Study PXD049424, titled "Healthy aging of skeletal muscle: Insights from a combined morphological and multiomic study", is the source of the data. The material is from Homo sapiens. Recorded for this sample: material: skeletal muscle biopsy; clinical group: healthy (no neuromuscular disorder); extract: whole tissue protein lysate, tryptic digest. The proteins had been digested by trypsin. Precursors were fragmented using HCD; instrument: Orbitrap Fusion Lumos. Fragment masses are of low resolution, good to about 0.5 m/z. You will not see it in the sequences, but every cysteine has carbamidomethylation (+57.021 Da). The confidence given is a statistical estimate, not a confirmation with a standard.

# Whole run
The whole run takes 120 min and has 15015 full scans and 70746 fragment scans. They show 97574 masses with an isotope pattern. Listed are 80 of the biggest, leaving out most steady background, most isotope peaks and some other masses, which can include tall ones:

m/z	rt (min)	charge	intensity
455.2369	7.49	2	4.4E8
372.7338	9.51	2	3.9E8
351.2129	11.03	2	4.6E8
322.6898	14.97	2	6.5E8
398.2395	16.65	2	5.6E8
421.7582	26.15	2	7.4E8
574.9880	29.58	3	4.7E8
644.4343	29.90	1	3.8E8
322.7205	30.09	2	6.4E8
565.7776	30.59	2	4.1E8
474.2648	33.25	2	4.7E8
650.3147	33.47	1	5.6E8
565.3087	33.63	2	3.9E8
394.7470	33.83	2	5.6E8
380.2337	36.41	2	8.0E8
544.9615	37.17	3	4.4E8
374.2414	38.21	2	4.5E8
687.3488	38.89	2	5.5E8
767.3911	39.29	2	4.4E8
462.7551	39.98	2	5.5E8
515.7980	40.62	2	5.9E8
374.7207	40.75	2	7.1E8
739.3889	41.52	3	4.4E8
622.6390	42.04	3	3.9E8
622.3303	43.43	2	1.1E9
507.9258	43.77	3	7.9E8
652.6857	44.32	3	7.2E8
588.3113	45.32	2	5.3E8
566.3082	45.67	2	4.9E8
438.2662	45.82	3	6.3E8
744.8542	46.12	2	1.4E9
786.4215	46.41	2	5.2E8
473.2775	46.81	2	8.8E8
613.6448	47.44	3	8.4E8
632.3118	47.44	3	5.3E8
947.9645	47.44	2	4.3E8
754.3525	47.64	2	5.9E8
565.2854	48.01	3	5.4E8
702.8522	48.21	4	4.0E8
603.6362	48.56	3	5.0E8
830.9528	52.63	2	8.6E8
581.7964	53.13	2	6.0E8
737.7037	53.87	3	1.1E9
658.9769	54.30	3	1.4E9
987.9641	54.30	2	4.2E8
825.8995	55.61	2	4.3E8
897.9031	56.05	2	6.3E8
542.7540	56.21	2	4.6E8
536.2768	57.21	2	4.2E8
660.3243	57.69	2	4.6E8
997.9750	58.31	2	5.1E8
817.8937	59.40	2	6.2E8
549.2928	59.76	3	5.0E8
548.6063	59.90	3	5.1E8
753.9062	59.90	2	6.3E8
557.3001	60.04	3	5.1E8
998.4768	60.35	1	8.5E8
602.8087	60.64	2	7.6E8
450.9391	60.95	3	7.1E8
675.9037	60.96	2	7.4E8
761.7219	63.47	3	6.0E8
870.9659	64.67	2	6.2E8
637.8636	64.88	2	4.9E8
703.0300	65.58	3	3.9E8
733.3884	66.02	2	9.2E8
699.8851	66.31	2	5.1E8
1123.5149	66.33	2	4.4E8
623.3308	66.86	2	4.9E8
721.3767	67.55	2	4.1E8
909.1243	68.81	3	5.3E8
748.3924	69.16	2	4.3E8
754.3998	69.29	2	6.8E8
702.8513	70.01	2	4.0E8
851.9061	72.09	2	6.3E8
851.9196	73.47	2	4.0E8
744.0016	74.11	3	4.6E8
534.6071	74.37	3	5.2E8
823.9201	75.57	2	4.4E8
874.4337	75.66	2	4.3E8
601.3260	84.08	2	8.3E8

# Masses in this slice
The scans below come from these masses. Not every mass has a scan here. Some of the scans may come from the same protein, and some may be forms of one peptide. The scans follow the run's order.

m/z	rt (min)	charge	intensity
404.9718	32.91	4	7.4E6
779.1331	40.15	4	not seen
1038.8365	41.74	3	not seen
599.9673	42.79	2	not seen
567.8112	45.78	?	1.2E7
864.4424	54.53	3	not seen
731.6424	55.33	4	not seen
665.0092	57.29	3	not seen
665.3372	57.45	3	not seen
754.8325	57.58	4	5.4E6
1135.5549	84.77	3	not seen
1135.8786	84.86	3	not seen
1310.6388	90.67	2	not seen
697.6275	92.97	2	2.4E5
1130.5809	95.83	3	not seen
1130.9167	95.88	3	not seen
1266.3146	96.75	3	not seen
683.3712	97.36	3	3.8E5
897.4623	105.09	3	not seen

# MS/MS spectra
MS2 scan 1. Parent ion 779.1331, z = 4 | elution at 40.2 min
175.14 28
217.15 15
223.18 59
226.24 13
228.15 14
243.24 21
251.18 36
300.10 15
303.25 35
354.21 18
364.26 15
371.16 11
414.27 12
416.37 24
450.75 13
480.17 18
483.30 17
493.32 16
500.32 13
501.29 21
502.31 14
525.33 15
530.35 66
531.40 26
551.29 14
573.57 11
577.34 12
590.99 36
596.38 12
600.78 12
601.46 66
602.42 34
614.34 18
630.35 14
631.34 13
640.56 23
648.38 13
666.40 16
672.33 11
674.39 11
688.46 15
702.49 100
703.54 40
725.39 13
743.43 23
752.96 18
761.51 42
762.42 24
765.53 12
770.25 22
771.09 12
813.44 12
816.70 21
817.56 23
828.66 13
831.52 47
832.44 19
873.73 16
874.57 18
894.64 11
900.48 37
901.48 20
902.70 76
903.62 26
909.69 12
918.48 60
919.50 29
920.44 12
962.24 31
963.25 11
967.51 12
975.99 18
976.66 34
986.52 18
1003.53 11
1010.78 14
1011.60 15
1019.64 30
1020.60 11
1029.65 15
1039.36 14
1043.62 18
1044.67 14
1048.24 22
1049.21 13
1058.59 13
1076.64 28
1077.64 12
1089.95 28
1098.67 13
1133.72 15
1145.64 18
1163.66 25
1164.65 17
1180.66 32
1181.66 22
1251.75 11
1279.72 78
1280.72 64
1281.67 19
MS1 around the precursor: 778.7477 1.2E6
What it could be: {"SYIEVSHGLGHVPQQNGFSGTSETANIQR": 0.99}
Protein: Synaptopodin-2 (SYNPO2, Q9UMS6)
Peak assignments: 175.14 is y1; 223.18 is a2; 251.18 is b2; 303.25 is y2; 364.26 is b3; 416.37 is y3; 493.32 is b4; 530.35 is y4; 531.40 is y4+i; 590.99 is b11²⁺; 601.46 is y5; 602.42 is y5+i; 640.56 is b12²⁺; 702.49 is y6; 703.54 is y6+i; 752.96 is b14²⁺; 831.52 is y7; 832.44 is y7+i; 900.48 is b26³⁺ or y8-H2O; 902.70 is b17²⁺; 918.48 is y8; 919.50 is y8+i; 975.99 is b18²⁺; 986.52 is b9; 1019.64 is y9 or b19²⁺; 1043.62 is b10; 1044.67 is b10+i; 1048.24 is b20²⁺; 1058.59 is y10-H2O; 1076.64 is y10; 1077.64 is y10+i; 1098.67 is b21²⁺; 1145.64 is y11-H2O; 1163.66 is y11; 1164.65 is y11+i; 1180.66 is b11; 1181.66 is b11+i; 1251.75 is a12; 1279.72 is b12; 1280.72 is b12+i

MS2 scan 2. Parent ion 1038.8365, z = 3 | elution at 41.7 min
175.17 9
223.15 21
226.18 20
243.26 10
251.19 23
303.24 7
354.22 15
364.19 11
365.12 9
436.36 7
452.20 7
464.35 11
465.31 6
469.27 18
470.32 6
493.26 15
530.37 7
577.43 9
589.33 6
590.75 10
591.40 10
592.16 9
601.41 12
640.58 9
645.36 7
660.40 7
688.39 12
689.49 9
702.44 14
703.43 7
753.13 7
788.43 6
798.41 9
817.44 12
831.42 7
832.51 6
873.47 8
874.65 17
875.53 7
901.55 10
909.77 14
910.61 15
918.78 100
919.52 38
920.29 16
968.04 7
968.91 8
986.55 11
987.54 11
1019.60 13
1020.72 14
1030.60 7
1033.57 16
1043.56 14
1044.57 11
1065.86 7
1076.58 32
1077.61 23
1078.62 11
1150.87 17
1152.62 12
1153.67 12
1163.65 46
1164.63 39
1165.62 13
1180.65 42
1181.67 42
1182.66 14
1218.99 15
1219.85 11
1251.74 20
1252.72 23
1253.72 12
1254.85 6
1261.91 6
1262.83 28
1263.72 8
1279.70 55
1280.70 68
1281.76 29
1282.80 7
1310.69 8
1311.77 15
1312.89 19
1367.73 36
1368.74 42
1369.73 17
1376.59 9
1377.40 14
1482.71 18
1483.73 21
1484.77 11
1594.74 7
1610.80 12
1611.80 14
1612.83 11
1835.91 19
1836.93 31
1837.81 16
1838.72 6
Relative to scan 1, this peptide measures about 0.98 Da heavier. Recurring here: scan 1's y1, y2, y4, y5, y6, y7, y10 and y11.
What it could be: {"SYIEVSHGLGHVPQQN[+0.9840]GFSGTSETANIQR": 0.85, "another sequence or form": 0.15}
Protein: Synaptopodin-2 (SYNPO2, Q9UMS6)
Peak assignments: 175.17 is y1; 223.15 is a2; 251.19 is b2; 303.24 is y2; 364.19 is b3; 493.26 is b4; 530.37 is y4; 601.41 is y5; 640.58 is b12²⁺; 702.44 is y6; 703.43 is y6+i; 753.13 is b14²⁺; 788.43 is a7; 798.41 is b7-H2O; 831.42 is y7; 873.47 is b8; 874.65 is b16²⁺; 901.55 is y8-NH3; 918.78 is y17²⁺; 986.55 is b9; 1019.60 is y9; 1043.56 is b10; 1044.57 is b10+i; 1076.58 is y10; 1077.61 is y10+i; 1152.62 is a11; 1163.65 is y11; 1164.63 is y11+i; 1180.65 is b11; 1218.99 is y23²⁺; 1251.74 is a12; 1279.70 is b12; 1310.69 is y12; 1311.77 is y25²⁺; 1367.73 is y13; 1376.59 is y26²⁺ or b13; 1482.71 is y14; 1610.80 is y15; 1611.80 is y15+i; 1835.91 is y17

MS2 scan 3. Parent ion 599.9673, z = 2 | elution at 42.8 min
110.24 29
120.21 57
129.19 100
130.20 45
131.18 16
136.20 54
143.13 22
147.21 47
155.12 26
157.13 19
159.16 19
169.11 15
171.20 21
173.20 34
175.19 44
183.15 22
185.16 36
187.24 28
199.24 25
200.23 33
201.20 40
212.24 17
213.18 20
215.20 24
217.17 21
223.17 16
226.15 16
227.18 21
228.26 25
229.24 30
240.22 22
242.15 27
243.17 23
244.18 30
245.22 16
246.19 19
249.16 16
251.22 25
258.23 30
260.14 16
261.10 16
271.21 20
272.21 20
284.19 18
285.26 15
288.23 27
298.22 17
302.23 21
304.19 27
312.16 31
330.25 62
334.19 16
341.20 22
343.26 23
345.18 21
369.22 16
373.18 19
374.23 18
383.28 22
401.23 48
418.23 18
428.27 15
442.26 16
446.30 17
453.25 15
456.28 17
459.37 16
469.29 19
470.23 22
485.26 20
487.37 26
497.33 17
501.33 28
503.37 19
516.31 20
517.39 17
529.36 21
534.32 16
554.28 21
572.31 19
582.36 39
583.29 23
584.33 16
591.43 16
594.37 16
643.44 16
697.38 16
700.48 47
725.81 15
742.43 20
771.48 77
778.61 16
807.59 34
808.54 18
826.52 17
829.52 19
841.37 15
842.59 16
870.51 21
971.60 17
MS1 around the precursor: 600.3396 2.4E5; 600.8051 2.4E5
What it could be: no confident match

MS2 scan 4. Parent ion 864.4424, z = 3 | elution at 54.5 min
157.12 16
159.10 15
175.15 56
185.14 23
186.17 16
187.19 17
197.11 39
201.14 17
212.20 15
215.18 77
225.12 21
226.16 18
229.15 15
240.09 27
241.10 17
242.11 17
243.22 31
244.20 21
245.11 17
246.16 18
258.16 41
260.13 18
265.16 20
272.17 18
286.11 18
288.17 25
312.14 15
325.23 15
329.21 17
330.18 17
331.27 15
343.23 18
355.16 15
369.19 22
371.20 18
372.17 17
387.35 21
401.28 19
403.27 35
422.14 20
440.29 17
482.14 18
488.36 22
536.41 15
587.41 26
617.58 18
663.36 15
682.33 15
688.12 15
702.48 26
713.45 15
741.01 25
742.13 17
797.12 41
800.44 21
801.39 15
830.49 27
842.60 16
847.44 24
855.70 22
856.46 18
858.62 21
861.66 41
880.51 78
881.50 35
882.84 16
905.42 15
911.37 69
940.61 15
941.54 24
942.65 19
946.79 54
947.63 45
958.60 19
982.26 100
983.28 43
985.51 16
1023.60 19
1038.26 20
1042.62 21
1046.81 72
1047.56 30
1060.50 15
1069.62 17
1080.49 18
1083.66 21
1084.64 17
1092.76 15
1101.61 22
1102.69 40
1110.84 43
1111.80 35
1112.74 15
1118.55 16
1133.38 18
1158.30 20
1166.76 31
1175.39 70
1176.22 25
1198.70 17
What it could be: {"EIKQEAAVELSQ[+0.9840]LRDPQHDLDR": 0.60, "EIKQEAAVELSQLRDPQ[+0.9840]HDLDR": 0.20, "EIKQ[+0.9840]EAAVELSQLRDPQHDLDR": 0.10, "another sequence or form": 0.10}
Too few site-determining ions to place the modification firmly.
Protein: Putative cytochrome b-c1 complex subunit Rieske-like protein 1 (UQCRFS1P1, P0C7P4)
Peak assignments, assuming the first: 175.15 is y1; 215.18 is a2; 243.22 is b2; 272.17 is y2-H2O; 371.20 is b3; 403.27 is y3; 741.01 is y12²⁺; 858.62 is p-H2O³⁺; 880.51 is y7; 881.50 is y7+i; 911.37 is y15²⁺; 1083.66 is a10; 1175.39 is y20²⁺; 1198.70 is b11

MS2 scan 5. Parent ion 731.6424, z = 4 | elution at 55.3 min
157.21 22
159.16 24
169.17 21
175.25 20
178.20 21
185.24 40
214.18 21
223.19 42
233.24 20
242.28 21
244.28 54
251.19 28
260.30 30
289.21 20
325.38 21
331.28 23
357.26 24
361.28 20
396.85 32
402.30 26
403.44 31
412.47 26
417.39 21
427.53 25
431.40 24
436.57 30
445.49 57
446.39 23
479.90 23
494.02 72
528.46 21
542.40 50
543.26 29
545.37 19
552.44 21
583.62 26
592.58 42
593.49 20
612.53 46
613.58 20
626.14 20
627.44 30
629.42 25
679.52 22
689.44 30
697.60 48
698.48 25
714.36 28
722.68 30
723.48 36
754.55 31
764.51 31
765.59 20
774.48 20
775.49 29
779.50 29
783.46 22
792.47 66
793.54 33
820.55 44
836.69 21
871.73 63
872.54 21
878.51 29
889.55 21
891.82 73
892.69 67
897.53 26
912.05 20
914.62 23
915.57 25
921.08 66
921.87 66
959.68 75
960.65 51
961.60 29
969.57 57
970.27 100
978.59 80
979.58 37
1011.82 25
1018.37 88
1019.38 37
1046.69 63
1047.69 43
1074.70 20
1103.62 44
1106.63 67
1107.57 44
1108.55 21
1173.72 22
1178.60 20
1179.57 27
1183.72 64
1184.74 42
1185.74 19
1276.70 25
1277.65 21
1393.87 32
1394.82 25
What it could be: {"YSSNVR[+14.0157]APPPVAYNPIHSPSYPLAALK": 0.85, "another sequence or form": 0.15}
Protein: Synaptopodin-2 (SYNPO2, Q9UMS6)
Peak assignments: 223.19 is a2; 233.24 is b2-H2O; 242.28 is y2-H2O; 251.19 is b2; 260.30 is y2; 331.28 is y3; 361.28 is b6²⁺; 396.85 is b7²⁺; 402.30 is y4; 445.49 is b8²⁺; 494.02 is b9²⁺; 542.40 is b10²⁺; 612.53 is y6; 613.58 is y6+i; 627.44 is b12²⁺; 697.60 is y13²⁺; 754.55 is y14²⁺; 774.48 is b7-H2O; 775.49 is y7 or b7-NH3; 792.47 is b7; 793.54 is b7+i; 871.73 is y16²⁺; 889.55 is b8; 921.08 is y17²⁺; 959.68 is y9; 960.65 is y9+i; 969.57 is y18²⁺; 1018.37 is y19²⁺; 1046.69 is y10; 1047.69 is y10+i; 1183.72 is y11; 1184.74 is y11+i; 1393.87 is y13; 1394.82 is y13+i

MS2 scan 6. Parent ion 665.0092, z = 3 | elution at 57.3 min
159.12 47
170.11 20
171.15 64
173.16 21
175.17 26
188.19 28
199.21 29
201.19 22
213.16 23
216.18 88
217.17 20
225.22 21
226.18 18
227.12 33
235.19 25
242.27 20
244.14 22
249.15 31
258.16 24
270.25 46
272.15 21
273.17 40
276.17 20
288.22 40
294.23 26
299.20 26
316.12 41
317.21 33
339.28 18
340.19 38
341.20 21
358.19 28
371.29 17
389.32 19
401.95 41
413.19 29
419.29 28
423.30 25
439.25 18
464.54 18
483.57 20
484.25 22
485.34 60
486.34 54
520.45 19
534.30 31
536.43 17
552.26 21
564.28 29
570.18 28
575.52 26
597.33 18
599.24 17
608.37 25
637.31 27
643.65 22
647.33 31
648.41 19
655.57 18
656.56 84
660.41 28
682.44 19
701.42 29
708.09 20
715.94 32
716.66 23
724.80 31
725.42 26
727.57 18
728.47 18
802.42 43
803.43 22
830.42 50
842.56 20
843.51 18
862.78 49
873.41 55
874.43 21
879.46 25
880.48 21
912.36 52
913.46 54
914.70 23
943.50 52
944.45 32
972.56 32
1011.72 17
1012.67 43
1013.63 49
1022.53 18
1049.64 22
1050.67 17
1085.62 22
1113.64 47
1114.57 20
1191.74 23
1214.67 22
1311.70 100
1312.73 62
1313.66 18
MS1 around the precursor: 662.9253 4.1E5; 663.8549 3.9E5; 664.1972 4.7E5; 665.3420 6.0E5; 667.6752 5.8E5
What it could be: {"GIVFQHPEIVAHMDLMR": 0.99}
Protein: Laminin subunit alpha-2 (LAMA2, P24043)
Peak assignments: 171.15 is b2; 175.17 is y1; 242.27 is a3; 270.25 is b3; 288.22 is y2-H2O; 389.32 is a4; 401.95 is y6²⁺; 419.29 is y3; 534.30 is y4; 656.56 is y11²⁺; 682.44 is b6; 724.80 is y12²⁺; 802.42 is y6; 803.43 is y6+i; 862.78 is y14²⁺; 873.41 is y7; 874.43 is y7+i; 912.36 is y15²⁺; 972.56 is y8; 1085.62 is y9; 1191.74 is b11; 1214.67 is y10; 1311.70 is y11; 1312.73 is y11+i

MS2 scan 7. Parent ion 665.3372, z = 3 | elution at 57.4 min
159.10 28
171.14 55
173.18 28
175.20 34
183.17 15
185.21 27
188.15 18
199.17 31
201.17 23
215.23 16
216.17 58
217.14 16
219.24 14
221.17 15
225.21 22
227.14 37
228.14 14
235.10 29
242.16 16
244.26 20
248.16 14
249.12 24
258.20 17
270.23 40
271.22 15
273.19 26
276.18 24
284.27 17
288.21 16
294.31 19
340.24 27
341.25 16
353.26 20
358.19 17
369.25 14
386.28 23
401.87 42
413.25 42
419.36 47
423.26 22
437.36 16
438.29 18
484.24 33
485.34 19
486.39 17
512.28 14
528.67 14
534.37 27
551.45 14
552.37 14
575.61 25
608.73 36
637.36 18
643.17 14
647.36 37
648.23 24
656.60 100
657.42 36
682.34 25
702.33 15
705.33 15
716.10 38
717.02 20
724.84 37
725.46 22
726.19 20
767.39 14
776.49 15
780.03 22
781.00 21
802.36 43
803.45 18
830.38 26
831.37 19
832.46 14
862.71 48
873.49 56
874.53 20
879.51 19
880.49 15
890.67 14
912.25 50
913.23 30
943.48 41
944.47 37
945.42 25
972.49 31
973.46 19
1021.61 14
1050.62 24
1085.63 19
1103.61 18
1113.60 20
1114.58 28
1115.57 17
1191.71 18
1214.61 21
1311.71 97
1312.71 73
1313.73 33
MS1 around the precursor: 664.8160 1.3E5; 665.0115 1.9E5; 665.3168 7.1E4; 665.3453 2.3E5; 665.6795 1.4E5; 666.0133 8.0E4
What it could be: {"GIVFQHPEIVAHMDLMR isolated at M+1": 0.85, "another sequence or form": 0.15}
Protein: Laminin subunit alpha-2 (LAMA2, P24043)
Peak assignments: 171.14 is b2; 175.20 is y1; 242.16 is a3; 270.23 is b3; 288.21 is y2-H2O; 401.87 is y6²⁺; 419.36 is y3; 437.36 is y7²⁺; 534.37 is y4; 608.73 is y15³⁺; 647.36 is y5-H2O or y11-H2O²⁺; 656.60 is y11²⁺; 682.34 is b6; 724.84 is y12²⁺; 802.36 is y6; 803.45 is y6+i; 862.71 is y14²⁺; 873.49 is y7; 874.53 is y7+i; 912.25 is y15²⁺; 972.49 is y8; 973.46 is y8+i; 1021.61 is b9; 1085.63 is y9; 1191.71 is b11; 1214.61 is y10; 1311.71 is y11; 1312.71 is y11+i

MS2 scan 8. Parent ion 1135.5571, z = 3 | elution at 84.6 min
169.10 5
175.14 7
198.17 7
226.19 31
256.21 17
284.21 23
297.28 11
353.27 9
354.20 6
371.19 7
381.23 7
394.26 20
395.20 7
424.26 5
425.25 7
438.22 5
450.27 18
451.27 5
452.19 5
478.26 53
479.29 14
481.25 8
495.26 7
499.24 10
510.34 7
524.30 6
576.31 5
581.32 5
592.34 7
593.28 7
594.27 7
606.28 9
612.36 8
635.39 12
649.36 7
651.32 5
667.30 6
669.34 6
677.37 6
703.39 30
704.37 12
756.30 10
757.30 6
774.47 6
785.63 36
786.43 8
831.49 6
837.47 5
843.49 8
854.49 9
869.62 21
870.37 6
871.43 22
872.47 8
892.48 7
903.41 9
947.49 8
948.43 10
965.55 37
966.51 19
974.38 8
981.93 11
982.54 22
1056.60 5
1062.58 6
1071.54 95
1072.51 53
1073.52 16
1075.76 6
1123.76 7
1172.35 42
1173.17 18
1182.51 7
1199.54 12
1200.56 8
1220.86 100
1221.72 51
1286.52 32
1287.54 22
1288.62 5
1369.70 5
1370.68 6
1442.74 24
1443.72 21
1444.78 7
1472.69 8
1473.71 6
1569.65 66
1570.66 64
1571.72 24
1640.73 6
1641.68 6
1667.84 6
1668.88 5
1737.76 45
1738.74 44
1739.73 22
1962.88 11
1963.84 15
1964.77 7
What it could be: {"GVSSPIAGPAQPPPWPQPAPWSQPAFYDSSER": 0.90}
Protein: Synaptopodin-2 (SYNPO2, Q9UMS6)
Peak assignments: 175.14 is y1; 226.19 is b3-H2O; 297.28 is y5²⁺; 478.26 is y4; 479.29 is y4+i; 576.31 is y5-NH3; 594.27 is b7-H2O; 612.36 is b7; 651.32 is b8-H2O; 669.34 is b8; 756.30 is y6; 757.30 is y6+i; 785.63 is y13²⁺; 837.47 is b10; 869.62 is y15²⁺; 903.41 is y7; 947.49 is b11-H2O; 948.43 is b11-NH3; 965.55 is b11; 966.51 is b11+i; 974.38 is y8; 981.93 is y17²⁺; 1062.58 is b12; 1071.54 is y9; 1072.51 is y9+i; 1123.76 is y19²⁺; 1172.35 is y20²⁺; 1182.51 is y10-NH3; 1199.54 is y10; 1200.56 is y10+i; 1220.86 is y21²⁺; 1286.52 is y11; 1287.54 is y11+i; 1442.74 is b15; 1443.72 is b15+i; 1472.69 is y12; 1473.71 is y12+i; 1569.65 is y13; 1570.66 is y13+i; 1640.73 is y14; 1641.68 is y14+i; 1667.84 is b17; 1668.88 is b17+i; 1737.76 is y15; 1738.74 is y15+i; 1962.88 is y17; 1963.84 is y17+i

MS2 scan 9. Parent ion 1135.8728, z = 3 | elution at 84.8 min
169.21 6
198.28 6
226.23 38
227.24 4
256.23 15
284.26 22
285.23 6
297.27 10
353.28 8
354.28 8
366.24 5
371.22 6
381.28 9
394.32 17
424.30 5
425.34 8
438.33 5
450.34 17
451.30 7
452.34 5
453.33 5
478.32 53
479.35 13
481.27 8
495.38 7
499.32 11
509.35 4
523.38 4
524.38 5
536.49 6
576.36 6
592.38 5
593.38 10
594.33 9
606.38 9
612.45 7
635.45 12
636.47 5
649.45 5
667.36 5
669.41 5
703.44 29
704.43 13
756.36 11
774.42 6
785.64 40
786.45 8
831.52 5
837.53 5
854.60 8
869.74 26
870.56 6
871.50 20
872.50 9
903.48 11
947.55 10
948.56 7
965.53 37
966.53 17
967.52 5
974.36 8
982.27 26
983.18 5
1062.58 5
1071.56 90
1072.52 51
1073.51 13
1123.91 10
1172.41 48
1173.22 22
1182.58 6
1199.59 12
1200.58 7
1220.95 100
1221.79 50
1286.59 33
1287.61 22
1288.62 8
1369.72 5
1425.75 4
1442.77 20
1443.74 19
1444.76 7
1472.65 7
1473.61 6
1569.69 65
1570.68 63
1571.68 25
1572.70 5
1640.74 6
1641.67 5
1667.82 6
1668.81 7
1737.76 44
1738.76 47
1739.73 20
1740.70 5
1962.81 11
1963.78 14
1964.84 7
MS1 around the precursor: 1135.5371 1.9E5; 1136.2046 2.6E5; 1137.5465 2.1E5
Against scan 8, the neutral mass is about 0.95 Da heavier. Recurring here: scan 8's y13²⁺, y14, y15, y15²⁺, y17²⁺, y19²⁺, y20²⁺ and y21²⁺.
What it could be: {"GVSSPIAGPAQPPPWPQ[+0.9840]PAPWSQPAFYDSSER": 0.50, "GVSSPIAGPAQPPPWPQPAPWSQ[+0.9840]PAFYDSSER": 0.30, "another sequence or form": 0.20}
Too few site-determining ions to place the modification firmly.
Protein: Synaptopodin-2 (SYNPO2, Q9UMS6), if the peptide is right
Peak assignments, assuming the first: 226.23 is b3-H2O; 297.27 is y5²⁺; 478.32 is y4; 479.35 is y4+i; 523.38 is b6-H2O; 536.49 is y9²⁺; 593.38 is y5; 612.45 is b7; 669.41 is b8; 756.36 is y6; 785.64 is y13²⁺; 837.53 is b10; 869.74 is y15²⁺; 903.48 is y7; 947.55 is b11-H2O; 965.53 is b11; 966.53 is b11+i; 974.36 is y8; 982.27 is y17²⁺; 1062.58 is b12; 1071.56 is y9; 1072.52 is y9+i; 1123.91 is y19²⁺; 1172.41 is y20²⁺; 1182.58 is y10-NH3; 1199.59 is y10; 1200.58 is y10+i; 1220.95 is y21²⁺; 1286.59 is y11; 1287.61 is y11+i; 1425.75 is b15-NH3; 1442.77 is b15; 1443.74 is b15+i; 1472.65 is y12; 1473.61 is y12+i; 1569.69 is y13; 1570.68 is y13+i; 1640.74 is y14; 1641.67 is y14+i; 1668.81 is b17; 1737.76 is y15; 1738.76 is y15+i; 1963.78 is y17; 1964.84 is y17+i

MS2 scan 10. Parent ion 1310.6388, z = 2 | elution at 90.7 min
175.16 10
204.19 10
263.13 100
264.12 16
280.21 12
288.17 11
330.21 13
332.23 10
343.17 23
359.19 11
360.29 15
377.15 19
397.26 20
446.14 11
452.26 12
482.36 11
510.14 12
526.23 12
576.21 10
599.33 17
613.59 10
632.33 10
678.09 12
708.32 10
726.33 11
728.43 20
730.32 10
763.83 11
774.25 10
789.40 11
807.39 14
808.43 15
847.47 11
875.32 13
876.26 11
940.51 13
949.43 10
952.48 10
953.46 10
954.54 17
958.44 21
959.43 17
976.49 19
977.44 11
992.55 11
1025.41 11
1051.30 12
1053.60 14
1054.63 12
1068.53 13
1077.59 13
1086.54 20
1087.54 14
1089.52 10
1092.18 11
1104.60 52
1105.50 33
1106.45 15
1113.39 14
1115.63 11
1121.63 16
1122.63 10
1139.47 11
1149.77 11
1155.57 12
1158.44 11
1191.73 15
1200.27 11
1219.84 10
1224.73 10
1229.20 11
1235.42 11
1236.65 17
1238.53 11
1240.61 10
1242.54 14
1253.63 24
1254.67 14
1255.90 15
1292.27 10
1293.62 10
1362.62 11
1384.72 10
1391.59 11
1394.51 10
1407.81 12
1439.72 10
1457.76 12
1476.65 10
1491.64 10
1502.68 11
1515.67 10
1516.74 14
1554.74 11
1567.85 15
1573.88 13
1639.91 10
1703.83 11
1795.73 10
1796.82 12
What it could be: {"STHALSEVEVESDSFMNAVLWLR": 0.90}
Protein: Acylamino-acid-releasing enzyme (APEH, P13798)
Peak assignments: 175.16 is y1; 288.17 is y2; 397.26 is b4; 482.36 is a5; 708.32 is b7-H2O; 726.33 is b7; 807.39 is b8-H2O; 954.54 is b9; 1053.60 is b10; 1054.63 is b10+i; 1149.77 is y9; 1236.65 is y10; 1384.72 is b13; 1567.85 is y13

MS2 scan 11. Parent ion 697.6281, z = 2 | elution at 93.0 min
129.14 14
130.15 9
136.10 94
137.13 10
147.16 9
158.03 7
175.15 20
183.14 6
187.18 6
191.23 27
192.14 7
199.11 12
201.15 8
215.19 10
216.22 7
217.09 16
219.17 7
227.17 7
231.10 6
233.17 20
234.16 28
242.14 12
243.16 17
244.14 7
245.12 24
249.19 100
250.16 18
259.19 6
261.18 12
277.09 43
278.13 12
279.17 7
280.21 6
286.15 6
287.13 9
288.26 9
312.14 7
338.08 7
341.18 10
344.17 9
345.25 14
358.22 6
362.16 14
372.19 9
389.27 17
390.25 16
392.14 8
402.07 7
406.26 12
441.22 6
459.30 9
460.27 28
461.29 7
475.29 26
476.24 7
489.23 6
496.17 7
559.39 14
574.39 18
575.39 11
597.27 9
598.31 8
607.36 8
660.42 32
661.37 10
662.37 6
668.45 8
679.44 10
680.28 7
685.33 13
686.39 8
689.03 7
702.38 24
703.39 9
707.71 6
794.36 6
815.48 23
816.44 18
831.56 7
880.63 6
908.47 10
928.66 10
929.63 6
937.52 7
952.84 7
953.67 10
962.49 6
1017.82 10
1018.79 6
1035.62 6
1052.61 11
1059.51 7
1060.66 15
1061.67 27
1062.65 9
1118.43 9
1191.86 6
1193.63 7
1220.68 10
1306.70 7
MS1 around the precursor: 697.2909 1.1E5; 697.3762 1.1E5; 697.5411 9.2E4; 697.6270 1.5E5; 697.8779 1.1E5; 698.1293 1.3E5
What it could be: unknown

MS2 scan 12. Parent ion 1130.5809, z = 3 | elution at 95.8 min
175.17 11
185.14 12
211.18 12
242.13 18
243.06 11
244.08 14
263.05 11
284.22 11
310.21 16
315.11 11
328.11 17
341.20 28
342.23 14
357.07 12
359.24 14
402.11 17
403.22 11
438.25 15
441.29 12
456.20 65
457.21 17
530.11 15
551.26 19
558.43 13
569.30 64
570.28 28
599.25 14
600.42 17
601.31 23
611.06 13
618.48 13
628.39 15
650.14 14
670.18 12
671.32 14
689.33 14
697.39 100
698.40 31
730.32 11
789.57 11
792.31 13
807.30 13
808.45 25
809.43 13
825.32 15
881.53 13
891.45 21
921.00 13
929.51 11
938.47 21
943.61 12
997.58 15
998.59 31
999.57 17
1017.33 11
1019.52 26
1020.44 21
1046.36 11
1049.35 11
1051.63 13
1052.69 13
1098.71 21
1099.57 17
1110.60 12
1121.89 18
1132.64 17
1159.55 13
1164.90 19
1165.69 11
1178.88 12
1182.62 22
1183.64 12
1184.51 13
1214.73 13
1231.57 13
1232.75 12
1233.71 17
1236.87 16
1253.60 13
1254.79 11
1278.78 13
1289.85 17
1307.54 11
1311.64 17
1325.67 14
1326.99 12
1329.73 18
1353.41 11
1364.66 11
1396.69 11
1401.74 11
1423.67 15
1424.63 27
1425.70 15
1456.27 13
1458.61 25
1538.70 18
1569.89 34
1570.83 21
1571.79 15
What it could be: {"VLQPPPEQENVQYAGLDFEAILLQPGSPPDK": 0.90}
Protein: Acylamino-acid-releasing enzyme (APEH, P13798)
Peak assignments: 185.14 is a2; 244.08 is y2-H2O; 341.20 is b3; 359.24 is y3; 438.25 is b4; 456.20 is y4; 457.21 is y4+i; 600.42 is y6; 618.48 is y12²⁺; 697.39 is y7; 698.40 is y7+i; 825.32 is y8; 938.47 is y9; 1051.63 is y10; 1132.64 is b10; 1231.57 is b11; 1232.75 is b11+i; 1364.66 is y13

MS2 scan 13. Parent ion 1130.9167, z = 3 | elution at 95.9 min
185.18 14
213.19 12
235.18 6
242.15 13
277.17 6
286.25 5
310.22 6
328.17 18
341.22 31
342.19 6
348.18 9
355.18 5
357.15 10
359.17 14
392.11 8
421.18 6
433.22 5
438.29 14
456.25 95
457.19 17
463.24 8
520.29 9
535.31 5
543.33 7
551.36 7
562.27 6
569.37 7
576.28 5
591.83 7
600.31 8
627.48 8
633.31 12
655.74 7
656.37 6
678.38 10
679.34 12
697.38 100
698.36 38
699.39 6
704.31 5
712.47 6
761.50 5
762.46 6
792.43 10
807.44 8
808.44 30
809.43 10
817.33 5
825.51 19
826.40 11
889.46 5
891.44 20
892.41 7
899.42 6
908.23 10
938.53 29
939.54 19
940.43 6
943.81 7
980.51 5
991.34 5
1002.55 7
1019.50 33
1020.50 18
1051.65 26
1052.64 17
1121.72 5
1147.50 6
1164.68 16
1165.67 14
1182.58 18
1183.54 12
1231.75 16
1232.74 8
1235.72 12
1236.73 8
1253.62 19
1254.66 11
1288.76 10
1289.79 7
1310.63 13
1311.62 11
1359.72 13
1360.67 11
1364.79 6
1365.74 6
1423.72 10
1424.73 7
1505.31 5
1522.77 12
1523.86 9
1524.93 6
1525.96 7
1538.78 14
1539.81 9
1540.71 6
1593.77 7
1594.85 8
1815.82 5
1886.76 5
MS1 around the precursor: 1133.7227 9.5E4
What it could be: {"VLQPPPEQENVQYAGLDFEAILLQPGSPPDK isolated at M+1": 0.75, "another sequence or form": 0.25}
Protein: Acylamino-acid-releasing enzyme (APEH, P13798), if the peptide is right
Peak assignments: 185.18 is a2; 213.19 is b2; 341.22 is b3; 359.17 is y3; 421.18 is b4-NH3; 438.29 is b4; 456.25 is y4; 457.19 is y4+i; 535.31 is b5; 543.33 is y5; 600.31 is y6; 679.34 is y7-H2O; 697.38 is y7; 698.36 is y7+i; 761.50 is b7; 807.44 is y8-H2O; 808.44 is y8-NH3; 809.43 is y8-NH3+i; 825.51 is y8; 826.40 is y8+i; 889.46 is b8; 938.53 is y9; 939.54 is y9+i; 1051.65 is y10; 1052.64 is y10+i; 1164.68 is y11; 1165.67 is y11+i; 1231.75 is b11; 1232.74 is b11+i; 1235.72 is y12; 1236.73 is y12+i; 1359.72 is b12; 1360.67 is b12+i; 1364.79 is y13; 1365.74 is y13+i; 1522.77 is b13; 1523.86 is b13+i; 1593.77 is b14; 1594.85 is b14+i

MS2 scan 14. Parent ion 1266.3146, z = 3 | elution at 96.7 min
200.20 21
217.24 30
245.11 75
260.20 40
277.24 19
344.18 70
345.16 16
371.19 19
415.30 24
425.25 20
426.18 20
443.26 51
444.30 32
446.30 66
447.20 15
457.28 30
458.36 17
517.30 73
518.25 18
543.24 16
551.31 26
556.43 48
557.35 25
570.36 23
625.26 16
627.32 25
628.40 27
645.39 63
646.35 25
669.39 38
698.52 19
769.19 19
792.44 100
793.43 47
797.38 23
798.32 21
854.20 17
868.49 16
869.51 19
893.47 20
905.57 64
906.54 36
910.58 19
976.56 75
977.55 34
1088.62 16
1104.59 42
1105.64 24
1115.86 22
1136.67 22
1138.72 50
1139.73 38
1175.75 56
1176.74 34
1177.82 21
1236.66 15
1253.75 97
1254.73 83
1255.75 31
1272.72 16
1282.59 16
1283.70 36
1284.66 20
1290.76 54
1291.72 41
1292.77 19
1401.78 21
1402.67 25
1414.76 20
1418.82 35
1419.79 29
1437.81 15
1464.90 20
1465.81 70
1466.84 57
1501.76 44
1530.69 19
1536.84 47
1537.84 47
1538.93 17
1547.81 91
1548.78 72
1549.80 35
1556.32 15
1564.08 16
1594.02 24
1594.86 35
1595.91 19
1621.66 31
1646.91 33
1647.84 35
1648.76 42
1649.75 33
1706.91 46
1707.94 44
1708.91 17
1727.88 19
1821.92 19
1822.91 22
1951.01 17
What it could be: {"MLVVLLQANRDPDAGIDEAQVEQDAQALFQAGELK isolated at M+1": 0.80, "another sequence or form": 0.20}
Protein: Annexin A5 (ANXA5, P08758), if the peptide is right
Peak assignments: 217.24 is a2; 245.11 is b2; 260.20 is y2; 344.18 is b3; 371.19 is y3-H2O; 415.30 is a4; 425.25 is b4-H2O; 443.26 is b4; 446.30 is y4; 447.20 is y4+i; 517.30 is y5; 518.25 is y5+i; 556.43 is b5; 627.32 is b11²⁺ or y6-H2O; 628.40 is y6-NH3; 645.39 is y6; 646.35 is y6+i; 669.39 is b6; 769.19 is b14²⁺; 792.44 is y7; 793.43 is y7+i; 797.38 is b15²⁺ or b7; 854.20 is b16²⁺; 868.49 is b8; 905.57 is y8; 906.54 is y8+i; 976.56 is y9; 977.55 is y9+i; 1104.59 is y10; 1105.64 is y10+i; 1138.72 is b10; 1139.73 is b10+i; 1175.75 is y11; 1176.74 is y11+i; 1236.66 is b11-NH3; 1253.75 is b11 or b23²⁺; 1290.76 is y12; 1291.72 is y12+i; 1401.78 is y13-NH3 or b26-H2O²⁺; 1418.82 is y13; 1419.79 is y13+i; 1464.90 is y27²⁺; 1465.81 is b13; 1466.84 is b13+i; 1530.69 is y14-NH3; 1536.84 is b14; 1537.84 is b14+i; 1547.81 is y14; 1548.78 is y14+i; 1564.08 is y29²⁺; 1646.91 is y15; 1647.84 is y15+i; 1706.91 is b16; 1707.94 is b16+i; 1821.92 is b17; 1822.91 is b17+i; 1951.01 is b18

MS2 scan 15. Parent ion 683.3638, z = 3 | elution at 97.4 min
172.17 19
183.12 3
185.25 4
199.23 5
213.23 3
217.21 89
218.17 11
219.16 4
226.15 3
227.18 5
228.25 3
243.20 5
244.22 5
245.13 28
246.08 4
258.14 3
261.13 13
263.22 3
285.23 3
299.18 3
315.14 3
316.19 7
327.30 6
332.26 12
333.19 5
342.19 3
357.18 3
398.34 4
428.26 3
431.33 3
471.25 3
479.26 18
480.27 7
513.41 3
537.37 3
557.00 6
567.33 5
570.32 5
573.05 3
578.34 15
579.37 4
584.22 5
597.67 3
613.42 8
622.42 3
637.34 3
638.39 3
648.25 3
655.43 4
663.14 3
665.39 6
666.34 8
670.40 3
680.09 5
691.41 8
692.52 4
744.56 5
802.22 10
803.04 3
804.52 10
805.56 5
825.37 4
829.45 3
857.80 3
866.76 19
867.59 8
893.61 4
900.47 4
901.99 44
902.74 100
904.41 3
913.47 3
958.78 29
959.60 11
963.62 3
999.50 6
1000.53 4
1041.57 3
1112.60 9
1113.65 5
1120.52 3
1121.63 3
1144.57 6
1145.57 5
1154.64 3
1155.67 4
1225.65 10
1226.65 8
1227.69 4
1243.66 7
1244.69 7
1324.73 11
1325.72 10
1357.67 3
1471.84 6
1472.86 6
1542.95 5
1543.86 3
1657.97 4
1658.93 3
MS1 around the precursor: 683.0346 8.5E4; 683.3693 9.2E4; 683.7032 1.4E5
What it could be: no confident match

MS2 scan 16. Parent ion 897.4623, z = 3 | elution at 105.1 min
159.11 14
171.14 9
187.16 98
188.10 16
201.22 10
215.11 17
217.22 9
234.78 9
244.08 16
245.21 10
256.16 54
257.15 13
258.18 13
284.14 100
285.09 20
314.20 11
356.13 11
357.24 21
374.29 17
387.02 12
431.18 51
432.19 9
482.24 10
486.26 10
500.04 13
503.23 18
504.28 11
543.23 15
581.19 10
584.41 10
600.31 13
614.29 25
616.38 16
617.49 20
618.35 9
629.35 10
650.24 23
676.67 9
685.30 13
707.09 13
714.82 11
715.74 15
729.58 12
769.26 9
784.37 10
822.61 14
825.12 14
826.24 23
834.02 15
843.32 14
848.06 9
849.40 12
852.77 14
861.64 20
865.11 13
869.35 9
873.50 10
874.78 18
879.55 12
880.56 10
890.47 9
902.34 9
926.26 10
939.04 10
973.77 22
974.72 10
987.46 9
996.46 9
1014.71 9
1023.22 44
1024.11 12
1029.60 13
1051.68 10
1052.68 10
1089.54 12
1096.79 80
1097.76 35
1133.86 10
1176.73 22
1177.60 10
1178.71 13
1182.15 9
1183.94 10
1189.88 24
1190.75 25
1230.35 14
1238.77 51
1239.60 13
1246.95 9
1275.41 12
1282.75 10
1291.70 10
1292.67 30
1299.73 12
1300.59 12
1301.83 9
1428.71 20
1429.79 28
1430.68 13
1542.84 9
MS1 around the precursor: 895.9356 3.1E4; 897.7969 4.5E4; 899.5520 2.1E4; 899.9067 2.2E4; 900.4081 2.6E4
What it could be: {"TIPWFVSDTTIHDFNWLIEQVK isolated at M+1": 0.70, "TIPWFVSDTTIHDFN[+0.9840]WLIEQVK": 0.05, "another sequence or form": 0.25}
The 1 Da shift has two readings: isotope or deamidation.
Protein: Damage-control phosphatase ARMT1 (ARMT1, Q9H993), if the peptide is right
Peak assignments, assuming the first: 159.11 is W immonium; 187.16 is a2; 215.11 is b2; 284.14 is a3; 357.24 is y3-NH3; 374.29 is y3; 486.26 is y4-NH3; 503.23 is y4; 616.38 is y5; 714.82 is y11²⁺; 729.58 is y6; 973.77 is y16²⁺; 1023.22 is y17²⁺; 1029.60 is y8; 1096.79 is y18²⁺; 1176.73 is y9; 1177.60 is y9+i; 1189.88 is y19²⁺; 1291.70 is y10; 1428.71 is y11

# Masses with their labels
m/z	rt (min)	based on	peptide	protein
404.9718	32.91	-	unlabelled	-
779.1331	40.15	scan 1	SYIEVSHGLGHVPQQNGFSGTSETANIQR	SYNPO2
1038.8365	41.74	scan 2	SYIEVSHGLGHVPQQN[+0.9840]GFSGTSETANIQR	SYNPO2
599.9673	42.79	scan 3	unlabelled	-
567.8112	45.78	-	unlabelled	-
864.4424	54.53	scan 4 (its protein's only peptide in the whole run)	EIKQEAAVELSQ[+0.9840]LRDPQHDLDR (site uncertain)	UQCRFS1P1 (rests on one peptide)
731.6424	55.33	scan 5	YSSNVR[+14.0157]APPPVAYNPIHSPSYPLAALK	SYNPO2
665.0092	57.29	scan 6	GIVFQHPEIVAHMDLMR	LAMA2
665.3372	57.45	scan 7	GIVFQHPEIVAHMDLMR isolated at M+1	LAMA2
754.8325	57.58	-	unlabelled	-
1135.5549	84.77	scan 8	GVSSPIAGPAQPPPWPQPAPWSQPAFYDSSER	SYNPO2
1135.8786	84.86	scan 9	GVSSPIAGPAQPPPWPQ[+0.9840]PAPWSQPAFYDSSER (uncertain)	SYNPO2, if the peptide is right
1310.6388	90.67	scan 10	STHALSEVEVESDSFMNAVLWLR	APEH
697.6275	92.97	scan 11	unlabelled	-
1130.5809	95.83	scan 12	VLQPPPEQENVQYAGLDFEAILLQPGSPPDK	APEH
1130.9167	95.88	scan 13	VLQPPPEQENVQYAGLDFEAILLQPGSPPDK isolated at M+1 (uncertain)	APEH, if the peptide is right
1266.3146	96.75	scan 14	MLVVLLQANRDPDAGIDEAQVEQDAQALFQAGELK isolated at M+1 (uncertain)	ANXA5, if the peptide is right
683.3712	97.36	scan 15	unlabelled	-
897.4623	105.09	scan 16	TIPWFVSDTTIHDFNWLIEQVK isolated at M+1 (uncertain)	ARMT1, if the peptide is right

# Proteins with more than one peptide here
- Scans 1, 2, 5 and 8: 3 peptides of Synaptopodin-2 (SYNPO2, Q9UMS6). These scans cover residues 553-581, 635-666 and 913-939 of its 1093 residues. Scan 9 may belong here too.
- Scans 10 and 12: 2 peptides of Acylamino-acid-releasing enzyme (APEH, P13798). These scans cover residues 467-497 and 705-727 of its 732 residues. Scan 13 may belong here too.